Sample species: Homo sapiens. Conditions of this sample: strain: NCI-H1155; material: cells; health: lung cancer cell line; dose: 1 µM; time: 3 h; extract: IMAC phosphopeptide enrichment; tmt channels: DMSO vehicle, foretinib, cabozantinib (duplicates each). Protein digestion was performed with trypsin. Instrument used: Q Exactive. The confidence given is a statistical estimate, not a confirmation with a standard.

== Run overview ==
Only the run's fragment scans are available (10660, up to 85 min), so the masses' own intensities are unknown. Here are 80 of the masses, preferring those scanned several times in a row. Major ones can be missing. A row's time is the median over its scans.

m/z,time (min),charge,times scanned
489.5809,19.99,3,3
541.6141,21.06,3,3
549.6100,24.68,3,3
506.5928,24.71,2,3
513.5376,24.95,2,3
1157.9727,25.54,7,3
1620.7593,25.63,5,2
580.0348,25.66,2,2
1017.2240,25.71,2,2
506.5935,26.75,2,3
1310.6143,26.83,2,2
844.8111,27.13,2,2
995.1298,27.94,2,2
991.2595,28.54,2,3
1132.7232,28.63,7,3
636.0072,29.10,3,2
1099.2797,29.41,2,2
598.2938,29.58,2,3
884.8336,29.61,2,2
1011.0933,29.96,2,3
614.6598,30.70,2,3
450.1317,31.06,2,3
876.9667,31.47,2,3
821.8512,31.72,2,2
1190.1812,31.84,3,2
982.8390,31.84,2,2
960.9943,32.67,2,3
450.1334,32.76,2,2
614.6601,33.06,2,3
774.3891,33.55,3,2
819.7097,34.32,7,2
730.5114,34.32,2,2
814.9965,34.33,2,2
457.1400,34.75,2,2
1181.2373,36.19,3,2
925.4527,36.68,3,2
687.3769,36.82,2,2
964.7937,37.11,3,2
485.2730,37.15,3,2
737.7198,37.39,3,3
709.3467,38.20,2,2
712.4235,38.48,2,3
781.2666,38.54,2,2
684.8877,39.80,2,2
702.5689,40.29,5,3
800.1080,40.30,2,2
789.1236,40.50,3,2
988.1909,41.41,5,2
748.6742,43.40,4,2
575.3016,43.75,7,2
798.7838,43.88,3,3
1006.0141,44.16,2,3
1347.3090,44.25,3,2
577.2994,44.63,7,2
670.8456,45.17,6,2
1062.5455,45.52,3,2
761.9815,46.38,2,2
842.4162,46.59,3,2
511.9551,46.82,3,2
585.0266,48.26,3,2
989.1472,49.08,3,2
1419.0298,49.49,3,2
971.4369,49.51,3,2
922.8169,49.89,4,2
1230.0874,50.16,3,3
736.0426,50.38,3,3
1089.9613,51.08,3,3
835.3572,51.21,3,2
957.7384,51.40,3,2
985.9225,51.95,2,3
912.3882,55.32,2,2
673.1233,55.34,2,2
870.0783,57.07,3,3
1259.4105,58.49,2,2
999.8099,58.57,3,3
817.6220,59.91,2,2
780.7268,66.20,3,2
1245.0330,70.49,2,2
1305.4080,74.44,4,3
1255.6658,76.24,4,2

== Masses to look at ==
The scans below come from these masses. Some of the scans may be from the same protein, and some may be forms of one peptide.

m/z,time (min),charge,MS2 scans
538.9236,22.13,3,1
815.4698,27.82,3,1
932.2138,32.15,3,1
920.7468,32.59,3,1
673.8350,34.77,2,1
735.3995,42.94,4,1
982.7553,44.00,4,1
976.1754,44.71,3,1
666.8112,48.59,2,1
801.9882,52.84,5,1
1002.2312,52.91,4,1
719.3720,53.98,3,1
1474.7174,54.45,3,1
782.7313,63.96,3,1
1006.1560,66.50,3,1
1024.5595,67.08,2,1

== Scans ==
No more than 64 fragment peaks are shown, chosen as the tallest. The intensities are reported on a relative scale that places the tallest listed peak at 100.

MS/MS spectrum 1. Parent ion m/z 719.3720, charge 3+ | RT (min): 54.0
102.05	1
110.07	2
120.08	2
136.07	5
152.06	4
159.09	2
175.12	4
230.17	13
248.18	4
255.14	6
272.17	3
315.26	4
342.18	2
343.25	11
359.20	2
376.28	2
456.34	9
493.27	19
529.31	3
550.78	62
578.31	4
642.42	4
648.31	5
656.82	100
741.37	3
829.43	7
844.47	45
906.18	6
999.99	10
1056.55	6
Ranked matches:
1. [+229.1629]-LLWSDPDDRGGWGISPR [99%]
Fragment matches:
  175.12 y1
  272.17 y2
  359.20 y3
  529.31 y5
  829.43 y8
  493.27 y9 2+
  550.78 y10 2+
  656.82 y12 2+
  343.25 b1
  456.34 b2
  642.42 b3
  844.47 b5
  1056.55 b7
  255.14 y2-NH3
  342.18 y3-NH3
  648.31 y12-NH3 2+
  315.26 a1
  159.09 imm(W)
  230.17 tag ion

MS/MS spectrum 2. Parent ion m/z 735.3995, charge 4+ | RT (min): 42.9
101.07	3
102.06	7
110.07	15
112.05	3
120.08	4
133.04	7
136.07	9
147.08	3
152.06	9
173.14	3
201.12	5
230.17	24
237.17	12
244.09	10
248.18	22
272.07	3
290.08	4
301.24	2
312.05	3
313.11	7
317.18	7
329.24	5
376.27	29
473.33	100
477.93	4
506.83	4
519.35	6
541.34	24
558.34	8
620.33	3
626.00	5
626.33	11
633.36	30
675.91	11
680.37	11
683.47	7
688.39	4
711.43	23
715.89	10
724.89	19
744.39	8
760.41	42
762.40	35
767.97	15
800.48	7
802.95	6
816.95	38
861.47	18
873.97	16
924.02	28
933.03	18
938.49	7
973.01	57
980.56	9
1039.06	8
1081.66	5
Ranked matches:
1. [+229.1629]-VAASPK[+229.1629]S[+79.9663]PTAALNESLVEC[+58.0055]PK[+229.1629] at M+1 [90%]
Fragment matches:
  376.27 y1
  473.33 y2
  237.17 y2 2+
  329.24 b1
  558.34 b4
  506.83 b6 2+
  724.89 b10 2+
  760.41 b11 2+
  816.95 b12 2+
  873.97 b13 2+
  938.49 b14 2+
  1081.66 b7-H3PO4
  541.34 b7-H3PO4 2+
  680.37 b9-H2O 2+
  675.91 b10-H3PO4 2+
  715.89 b10-H2O 2+
  711.43 b11-H3PO4 2+
  767.97 b12-H3PO4 2+
  933.03 b15-H3PO4 2+
  973.01 b15-H2O 2+
  301.24 a1
  201.12 internal-SL
  244.09 internal-NE
  102.06 imm(E)
  230.17 tag ion

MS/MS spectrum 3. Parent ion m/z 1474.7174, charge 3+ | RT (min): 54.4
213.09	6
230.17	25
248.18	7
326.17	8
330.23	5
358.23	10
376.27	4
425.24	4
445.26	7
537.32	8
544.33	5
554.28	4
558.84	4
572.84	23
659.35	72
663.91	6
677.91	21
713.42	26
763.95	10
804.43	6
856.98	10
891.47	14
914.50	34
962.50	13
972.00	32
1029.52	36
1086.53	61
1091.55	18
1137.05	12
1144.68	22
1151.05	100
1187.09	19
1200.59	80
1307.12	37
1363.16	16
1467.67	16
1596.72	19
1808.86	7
Ranked matches:
1. [+229.1629]-QSVDGK[+229.1629]APLATGEDDDDEVPDLVENFDEASK[+229.1629]NEAN at M+1 [98%]
Fragment matches:
  804.43 y5
  891.47 y6
  962.50 y7
  1091.55 y8
  1467.67 y11
  1596.72 y12
  1808.86 y14
  358.23 b1
  445.26 b2
  544.33 b3
  659.35 b4
  537.32 b6 2+
  1144.68 b7
  572.84 b7 2+
  677.91 b9 2+
  713.42 b10 2+
  763.95 b11 2+
  856.98 b13 2+
  914.50 b14 2+
  972.00 b15 2+
  1029.52 b16 2+
  1307.12 b21 2+
  330.23 a1
  213.09 internal-PD
  326.17 internal-EVP
  425.24 internal-VPDL
  554.28 internal-PDLVE
  230.17 tag ion

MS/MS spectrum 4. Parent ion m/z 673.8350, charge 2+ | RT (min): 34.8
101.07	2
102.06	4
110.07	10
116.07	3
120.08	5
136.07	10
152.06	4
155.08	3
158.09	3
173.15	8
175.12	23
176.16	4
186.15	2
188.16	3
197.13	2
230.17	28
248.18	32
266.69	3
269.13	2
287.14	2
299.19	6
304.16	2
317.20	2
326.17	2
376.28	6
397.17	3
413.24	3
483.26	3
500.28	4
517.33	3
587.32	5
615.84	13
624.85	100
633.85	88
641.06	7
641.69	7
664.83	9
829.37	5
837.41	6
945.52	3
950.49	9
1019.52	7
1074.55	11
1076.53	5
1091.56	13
Ranked matches:
1. [+229.1629]-S[+79.9663]LSYSPVER [99%]
Fragment matches:
  175.12 y1
  304.16 y2
  500.28 y4
  587.32 y5
  837.41 y7
  950.49 y8
  397.17 b1
  158.09 y1-NH3
  287.14 y2-NH3
  483.26 y4-NH3
  829.37 b5-H2O
  945.52 b7-H3PO4
  624.85 precursor-H3PO4 2+
  664.83 precursor-H2O 2+
  326.17 internal-PVE
  102.06 imm(E)
  230.17 tag ion

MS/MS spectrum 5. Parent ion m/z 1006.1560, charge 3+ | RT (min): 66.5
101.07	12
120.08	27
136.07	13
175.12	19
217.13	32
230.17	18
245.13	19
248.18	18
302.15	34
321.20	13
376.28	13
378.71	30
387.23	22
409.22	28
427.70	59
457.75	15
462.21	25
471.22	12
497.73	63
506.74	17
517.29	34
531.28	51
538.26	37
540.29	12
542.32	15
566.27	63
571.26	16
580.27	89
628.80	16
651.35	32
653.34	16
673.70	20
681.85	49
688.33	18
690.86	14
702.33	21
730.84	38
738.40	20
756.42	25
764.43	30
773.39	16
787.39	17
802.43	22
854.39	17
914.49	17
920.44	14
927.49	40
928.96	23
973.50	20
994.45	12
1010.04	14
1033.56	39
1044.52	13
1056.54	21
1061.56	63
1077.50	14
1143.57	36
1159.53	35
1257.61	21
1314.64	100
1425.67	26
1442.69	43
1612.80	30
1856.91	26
Ranked matches:
1. [+229.1629]-SRS[+79.9663]VDSAFPFGLQGNSEYLIEFSR at M+1 [65%]
2. [+229.1629]-S[+79.9663]RSVDSAFPFGLQGNSEYLIEFSR at M+1 [30%]
The site of the modification is ambiguous.
Fragment matches (top candidate):
  175.12 y1
  409.22 y3
  538.26 y4
  651.35 y5
  764.43 y6
  927.49 y7
  1056.54 y8
  1143.57 y9
  1257.61 y10
  1314.64 y11
  1442.69 y12
  1612.80 y14
  1856.91 y16
  928.96 y16 2+
  854.39 b5
  427.70 b5 2+
  471.22 b6 2+
  506.74 b7 2+
  1159.53 b8
  580.27 b8 2+
  628.80 b9 2+
  702.33 b10 2+
  730.84 b11 2+
  787.39 b12 2+
  245.13 y2-NH3
  1425.67 y12-NH3
  920.44 y16-NH3 2+
  542.32 b3-H3PO4
  321.20 b4-H3PO4 2+
  756.42 b5-H3PO4
  378.71 b5-H3PO4 2+
  462.21 b6-H2O 2+
  914.49 b7-H3PO4
  994.45 b7-H2O
  457.75 b7-H3PO4 2+
  497.73 b7-H2O 2+
  1061.56 b8-H3PO4
  531.28 b8-H3PO4 2+
  571.26 b8-H2O 2+
  653.34 b10-H3PO4 2+
  681.85 b11-H3PO4 2+
  738.40 b12-H3PO4 2+
  802.43 b13-H3PO4 2+
  302.15 internal-PFG
  101.07 imm(Q)
  120.08 imm(F)
  136.07 imm(Y)
  230.17 tag ion

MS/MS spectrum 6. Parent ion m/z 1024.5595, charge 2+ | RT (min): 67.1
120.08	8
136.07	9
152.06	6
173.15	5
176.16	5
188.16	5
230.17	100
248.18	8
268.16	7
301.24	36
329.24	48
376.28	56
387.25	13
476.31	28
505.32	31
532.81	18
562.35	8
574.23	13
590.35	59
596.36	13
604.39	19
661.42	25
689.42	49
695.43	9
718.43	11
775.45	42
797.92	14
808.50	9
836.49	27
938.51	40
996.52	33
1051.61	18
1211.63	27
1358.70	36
Ranked matches:
1. [+229.1629]-VFNVFC[+58.0055]LYGNVEK[+229.1629] [90%]
Fragment matches:
  376.28 y1
  505.32 y2
  604.39 y3
  718.43 y4
  775.45 y5
  938.51 y6
  1051.61 y7
  329.24 b1
  476.31 b2
  590.35 b3
  689.42 b4
  836.49 b5
  301.24 a1
  562.35 a3
  661.42 a4
  120.08 imm(F)
  230.17 tag ion

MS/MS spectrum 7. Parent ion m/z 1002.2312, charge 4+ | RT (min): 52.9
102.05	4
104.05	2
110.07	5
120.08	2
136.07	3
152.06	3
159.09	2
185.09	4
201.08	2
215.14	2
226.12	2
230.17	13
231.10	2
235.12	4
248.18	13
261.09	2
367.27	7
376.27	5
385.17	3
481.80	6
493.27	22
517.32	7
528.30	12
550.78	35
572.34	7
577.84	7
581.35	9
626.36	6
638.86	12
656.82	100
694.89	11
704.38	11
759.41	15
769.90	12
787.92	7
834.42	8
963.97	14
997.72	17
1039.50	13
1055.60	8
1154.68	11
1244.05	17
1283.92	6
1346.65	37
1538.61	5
Ranked matches:
1. [+229.1629]-ALDRLQEVPHEGPMC[+58.0055]DLLWSDPDDRGGWGISPR at M+1 [90%]
Fragment matches:
  493.27 y9 2+
  550.78 y10 2+
  656.82 y12 2+
  963.97 y17 2+
  1055.60 b7
  528.30 b7 2+
  577.84 b8 2+
  626.36 b9 2+
  694.89 b10 2+
  759.41 b11 2+
  787.92 b12 2+
  997.72 precursor-NH3 4+
  185.09 internal-SP
  235.12 internal-PH
  102.05 imm(E)
  104.05 imm(M)
  110.07 imm(H)
  159.09 imm(W)
  230.17 tag ion

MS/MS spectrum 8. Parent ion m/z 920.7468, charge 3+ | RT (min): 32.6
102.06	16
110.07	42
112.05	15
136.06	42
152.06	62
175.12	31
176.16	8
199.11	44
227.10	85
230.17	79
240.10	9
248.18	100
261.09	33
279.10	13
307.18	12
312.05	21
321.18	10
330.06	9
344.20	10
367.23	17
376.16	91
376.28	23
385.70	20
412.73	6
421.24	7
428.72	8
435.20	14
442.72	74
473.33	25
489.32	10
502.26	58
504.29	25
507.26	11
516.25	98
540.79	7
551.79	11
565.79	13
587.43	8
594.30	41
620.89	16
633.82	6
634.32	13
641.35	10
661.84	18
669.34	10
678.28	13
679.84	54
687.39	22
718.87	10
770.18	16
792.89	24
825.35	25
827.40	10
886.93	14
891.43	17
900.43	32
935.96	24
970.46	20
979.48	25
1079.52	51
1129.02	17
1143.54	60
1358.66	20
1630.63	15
Ranked matches:
1. [+229.1629]-HHHENFVGYQDDNLFQDEMR [99%]
Fragment matches:
  175.12 y1
  435.20 y3
  678.28 y5
  825.35 y6
  367.23 b1
  504.29 b2
  641.35 b3
  321.18 b3 2+
  385.70 b4 2+
  442.72 b5 2+
  516.25 b6 2+
  565.79 b7 2+
  594.30 b8 2+
  507.26 b6-H2O 2+
  102.06 imm(E)
  110.07 imm(H)
  230.17 tag ion

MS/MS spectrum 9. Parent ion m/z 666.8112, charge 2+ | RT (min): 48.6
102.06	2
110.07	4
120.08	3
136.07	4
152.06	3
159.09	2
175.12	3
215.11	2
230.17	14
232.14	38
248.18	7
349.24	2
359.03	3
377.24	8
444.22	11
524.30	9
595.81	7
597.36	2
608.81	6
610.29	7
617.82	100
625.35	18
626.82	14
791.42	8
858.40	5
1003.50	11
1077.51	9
Ranked matches:
1. [+229.1629]-FFTPS[+79.9663]PDGR [99%]
Fragment matches:
  175.12 y1
  232.14 y2
  444.22 y4
  377.24 b1
  524.30 b2
  625.35 b3
  215.11 y2-NH3
  610.29 y6-H3PO4
  858.40 y8-H3PO4
  791.42 b5-H3PO4
  1003.50 b7-H3PO4
  349.24 a1
  597.36 a3
  617.82 precursor-H3PO4 2+
  120.08 imm(F)
  230.17 tag ion

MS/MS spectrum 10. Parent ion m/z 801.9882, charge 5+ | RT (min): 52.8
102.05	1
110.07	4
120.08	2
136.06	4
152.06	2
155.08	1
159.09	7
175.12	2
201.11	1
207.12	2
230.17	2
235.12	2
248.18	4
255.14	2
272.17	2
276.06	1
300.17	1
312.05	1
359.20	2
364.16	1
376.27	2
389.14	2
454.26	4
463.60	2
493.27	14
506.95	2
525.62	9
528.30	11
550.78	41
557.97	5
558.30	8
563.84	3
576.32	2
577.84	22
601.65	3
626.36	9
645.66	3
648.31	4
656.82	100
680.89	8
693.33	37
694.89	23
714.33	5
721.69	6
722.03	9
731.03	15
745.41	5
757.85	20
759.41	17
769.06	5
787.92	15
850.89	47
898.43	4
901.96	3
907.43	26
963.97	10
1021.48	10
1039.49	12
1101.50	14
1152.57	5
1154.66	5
Ranked matches:
1. [+229.1629]-ALDRLQEVPHEGPMC[+58.0055]DLLWSDPDDRGGWGISPR at M+1 [90%]
Fragment matches:
  175.12 y1
  272.17 y2
  359.20 y3
  493.27 y9 2+
  550.78 y10 2+
  656.82 y12 2+
  714.33 y13 2+
  757.85 y14 2+
  850.89 y15 2+
  907.43 y16 2+
  963.97 y17 2+
  1021.48 y18 2+
  528.30 b7 2+
  1154.66 b8
  577.84 b8 2+
  626.36 b9 2+
  694.89 b10 2+
  463.60 b10 3+
  759.41 b11 2+
  787.92 b12 2+
  525.62 b12 3+
  557.97 b13 3+
  901.96 b14 2+
  601.65 b14 3+
  769.06 b18 3+
  898.43 b21 3+
  255.14 y2-NH3
  648.31 y12-NH3 2+
  155.08 internal-GP
  207.12 internal-PH-CO
  235.12 internal-PH
  300.17 internal-LW
  364.16 internal-PHE
  389.14 internal-WSD
  102.05 imm(E)
  110.07 imm(H)
  159.09 imm(W)
  230.17 tag ion
  558.30 b13 3+ 13C

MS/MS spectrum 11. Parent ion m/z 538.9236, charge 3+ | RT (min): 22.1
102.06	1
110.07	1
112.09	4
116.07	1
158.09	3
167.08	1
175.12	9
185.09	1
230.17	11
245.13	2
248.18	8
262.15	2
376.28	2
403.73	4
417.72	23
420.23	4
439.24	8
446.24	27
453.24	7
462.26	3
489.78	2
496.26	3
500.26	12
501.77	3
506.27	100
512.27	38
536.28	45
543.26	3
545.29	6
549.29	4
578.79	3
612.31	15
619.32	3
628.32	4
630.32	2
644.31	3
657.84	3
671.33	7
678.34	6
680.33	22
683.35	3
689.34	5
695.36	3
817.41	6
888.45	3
Ranked matches:
1. [+229.1629]-MTSERAPS[+79.9663]PSSR [99%]
Fragment matches:
  175.12 y1
  262.15 y2
  446.24 y4
  462.26 b2
  549.29 b3
  678.34 b4
  417.72 b5 2+
  453.24 b6 2+
  501.77 b7 2+
  158.09 y1-NH3
  245.13 y2-NH3
  612.31 y6-H3PO4
  683.35 y7-H3PO4
  420.23 y8-H3PO4 2+
  578.79 y11-H3PO4 2+
  817.41 b5-NH3
  888.45 b6-NH3
  536.28 b8-H3PO4 2+
  628.32 b10-H3PO4 2+
  506.27 precursor-H3PO4 3+
  167.08 internal-PS-H2O
  185.09 internal-PS
  102.06 imm(E)
  112.09 imm(R-NH3)
  230.17 tag ion

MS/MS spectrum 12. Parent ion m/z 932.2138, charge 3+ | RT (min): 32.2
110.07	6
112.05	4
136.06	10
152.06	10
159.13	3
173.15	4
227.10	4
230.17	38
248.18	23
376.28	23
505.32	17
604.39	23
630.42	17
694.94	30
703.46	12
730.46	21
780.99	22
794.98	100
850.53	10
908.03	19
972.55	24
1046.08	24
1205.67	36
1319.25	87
Ranked matches:
1. [+229.1629]-SK[+229.1629]K[+229.1629]VEEAEPEEFVVEK[+229.1629] at M+1 [99%]
Fragment matches:
  376.28 y1
  505.32 y2
  604.39 y3
  703.46 y4
  850.53 y5
  1205.67 y8
  630.42 b5 2+
  694.94 b6 2+
  730.46 b7 2+
  794.98 b8 2+
  908.03 b10 2+
  972.55 b11 2+
  1046.08 b12 2+
  227.10 internal-EP
  230.17 tag ion

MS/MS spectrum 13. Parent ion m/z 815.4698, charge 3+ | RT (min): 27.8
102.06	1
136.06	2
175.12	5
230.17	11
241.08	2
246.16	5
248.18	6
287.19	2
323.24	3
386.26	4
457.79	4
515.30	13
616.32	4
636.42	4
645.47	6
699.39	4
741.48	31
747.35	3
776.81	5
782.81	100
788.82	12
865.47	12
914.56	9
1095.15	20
Ranked matches:
1. [+229.1629]-GVEPSPS[+79.9663]PIK[+229.1629]PGDIK[+229.1629]R [98%]
Fragment matches:
  175.12 y1
  645.47 y3
  323.24 y3 2+
  914.56 y6
  457.79 y6 2+
  636.42 y7 2+
  741.48 y9 2+
  287.19 b1
  386.26 b2
  515.30 b3
  699.39 b5
  865.47 b7-H3PO4
  782.81 precursor-H3PO4 3+
  102.06 imm(E)
  230.17 tag ion

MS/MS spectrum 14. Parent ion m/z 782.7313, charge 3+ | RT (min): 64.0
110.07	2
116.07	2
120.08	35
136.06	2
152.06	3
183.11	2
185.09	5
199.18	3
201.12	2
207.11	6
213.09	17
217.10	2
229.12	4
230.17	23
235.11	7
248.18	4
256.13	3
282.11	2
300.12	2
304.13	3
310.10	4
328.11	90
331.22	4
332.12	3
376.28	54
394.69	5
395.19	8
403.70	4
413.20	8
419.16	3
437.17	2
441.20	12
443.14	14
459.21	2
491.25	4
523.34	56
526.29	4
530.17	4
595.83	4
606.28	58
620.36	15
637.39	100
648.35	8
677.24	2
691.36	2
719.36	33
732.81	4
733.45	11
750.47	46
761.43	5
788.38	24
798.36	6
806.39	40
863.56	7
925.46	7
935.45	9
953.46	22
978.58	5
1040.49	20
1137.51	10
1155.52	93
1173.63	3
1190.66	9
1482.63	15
Ranked matches:
1. [+229.1629]-TC[+58.0055]DISFSDPDDLLNFK[+229.1629] [90%]
Fragment matches:
  376.28 y1
  523.34 y2
  637.39 y3
  750.47 y4
  863.56 y5
  978.58 y6
  1190.66 y8
  595.83 y8 2+
  331.22 b1
  620.36 y3-NH3
  733.45 y4-NH3
  1173.63 y8-NH3
  282.11 internal-SDP-H2O
  300.12 internal-SDP
  328.11 internal-DPD
  437.17 internal-SFSD
  441.20 internal-PDDL
  443.14 internal-DPDD
  120.08 imm(F)
  230.17 tag ion

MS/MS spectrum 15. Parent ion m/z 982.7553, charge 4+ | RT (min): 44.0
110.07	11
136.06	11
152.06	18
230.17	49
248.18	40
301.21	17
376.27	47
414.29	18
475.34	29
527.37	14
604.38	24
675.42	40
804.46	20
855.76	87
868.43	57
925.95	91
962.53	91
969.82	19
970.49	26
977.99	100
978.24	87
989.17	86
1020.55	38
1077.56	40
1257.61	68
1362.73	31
Ranked matches:
1. [+229.1629]-ALLGFSSDVTDREDDK[+229.1629]NQDSVVN[+0.9840]GTEAEVK[+229.1629] at M+1 [90%]
Fragment matches:
  376.27 y1
  475.34 y2
  604.38 y3
  675.42 y4
  804.46 y5
  962.53 y7
  1077.56 y8
  1362.73 y11
  969.82 y22 3+
  301.21 b1
  414.29 b2
  527.37 b3
  1020.55 b8
  868.43 b14 2+
  925.95 b15 2+
  855.76 b19 3+
  989.17 b23 3+
  977.99 precursor-H2O 4+
  978.24 precursor-NH3 4+
  230.17 tag ion

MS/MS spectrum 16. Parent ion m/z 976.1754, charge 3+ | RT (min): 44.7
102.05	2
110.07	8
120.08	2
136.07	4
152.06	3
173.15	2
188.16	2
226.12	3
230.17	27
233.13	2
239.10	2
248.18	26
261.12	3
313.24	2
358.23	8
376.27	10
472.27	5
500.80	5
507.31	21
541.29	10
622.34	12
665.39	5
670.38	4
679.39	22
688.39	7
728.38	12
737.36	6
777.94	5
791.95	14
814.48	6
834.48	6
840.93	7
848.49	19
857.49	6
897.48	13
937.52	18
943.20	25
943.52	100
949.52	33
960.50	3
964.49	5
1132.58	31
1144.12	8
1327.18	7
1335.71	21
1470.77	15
Ranked matches:
1. [+229.1629]-QNS[+79.9663]TSLTGK[+229.1629]PGALPANLDDMK[+229.1629] at M+1 [85%]
2. [+229.1629]-QNSTS[+79.9663]LTGK[+229.1629]PGALPANLDDMK[+229.1629] at M+1 [10%]
The site of the modification is ambiguous.
Fragment matches (top candidate):
  376.27 y1
  507.31 y2
  622.34 y3
  737.36 y4
  964.49 y6
  1132.58 y8
  1470.77 y12
  1144.12 y18 2+
  358.23 b1
  472.27 b2
  728.38 b9 2+
  840.93 b12 2+
  897.48 b13 2+
  541.29 b3-H3PO4
  679.39 b9-H3PO4 2+
  791.95 b12-H3PO4 2+
  848.49 b13-H3PO4 2+
  226.12 internal-PGA
  230.17 tag ion

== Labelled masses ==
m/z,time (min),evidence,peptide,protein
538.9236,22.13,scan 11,[+229.1629]-MTSERAPS[+79.9663]PSSR,SRRM2
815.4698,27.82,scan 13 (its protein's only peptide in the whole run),[+229.1629]-GVEPSPS[+79.9663]PIK[+229.1629]PGDIK[+229.1629]R,UFD1 (rests on one peptide)
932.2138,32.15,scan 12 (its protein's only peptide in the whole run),[+229.1629]-SK[+229.1629]K[+229.1629]VEEAEPEEFVVEK[+229.1629] at M+1,CBX3 (rests on one peptide)
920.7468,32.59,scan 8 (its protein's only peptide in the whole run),[+229.1629]-HHHENFVGYQDDNLFQDEMR,MYCBP2 (rests on one peptide)
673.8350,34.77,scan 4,[+229.1629]-S[+79.9663]LSYSPVER,SRRM2
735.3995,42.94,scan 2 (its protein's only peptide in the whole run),[+229.1629]-VAASPK[+229.1629]S[+79.9663]PTAALNESLVEC[+58.0055]PK[+229.1629] at M+1,CEP55 (rests on one peptide)
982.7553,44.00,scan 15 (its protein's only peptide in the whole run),[+229.1629]-ALLGFSSDVTDREDDK[+229.1629]NQDSVVN[+0.9840]GTEAEVK[+229.1629] at M+1,STRN (rests on one peptide)
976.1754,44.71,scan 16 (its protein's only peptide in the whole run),[+229.1629]-QNS[+79.9663]TSLTGK[+229.1629]PGALPANLDDMK[+229.1629] at M+1 (site uncertain),MRTFA (rests on one peptide)
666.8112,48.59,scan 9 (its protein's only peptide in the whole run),[+229.1629]-FFTPS[+79.9663]PDGR,KAT6A (or a close relative) (rests on one peptide)
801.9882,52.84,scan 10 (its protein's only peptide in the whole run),[+229.1629]-ALDRLQEVPHEGPMC[+58.0055]DLLWSDPDDRGGWGISPR at M+1,PPP2CB (or a close relative) (rests on one peptide)
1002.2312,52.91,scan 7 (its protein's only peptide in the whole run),[+229.1629]-ALDRLQEVPHEGPMC[+58.0055]DLLWSDPDDRGGWGISPR at M+1,PPP2CB (or a close relative) (rests on one peptide)
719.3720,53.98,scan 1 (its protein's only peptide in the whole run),[+229.1629]-LLWSDPDDRGGWGISPR,PPP2CB (or a close relative) (rests on one peptide)
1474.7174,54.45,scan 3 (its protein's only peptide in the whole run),[+229.1629]-QSVDGK[+229.1629]APLATGEDDDDEVPDLVENFDEASK[+229.1629]NEAN at M+1,BTF3 (rests on one peptide)
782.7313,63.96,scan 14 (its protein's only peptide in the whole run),[+229.1629]-TC[+58.0055]DISFSDPDDLLNFK[+229.1629],UBE2M (rests on one peptide)
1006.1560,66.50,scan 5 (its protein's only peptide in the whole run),[+229.1629]-SRS[+79.9663]VDSAFPFGLQGNSEYLIEFSR at M+1 (site uncertain),CGNL1 (rests on one peptide)
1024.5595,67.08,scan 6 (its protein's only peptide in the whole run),[+229.1629]-VFNVFC[+58.0055]LYGNVEK[+229.1629],HNRNPL (rests on one peptide)

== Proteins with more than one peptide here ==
- Scans 1, 7 and 10: 2 peptides of Serine/threonine-protein phosphatase 2A catalytic subunit beta isoform (PPP2CB, P62714). These scans cover residues 182-214 of its 309 residues. Each could also come from a close relative.
- Scans 4 and 11: 2 peptides of Serine/arginine repetitive matrix protein 2 (SRRM2, Q9UQ35). These scans cover residues 2419-2430 and 2690-2698 of its 2752 residues.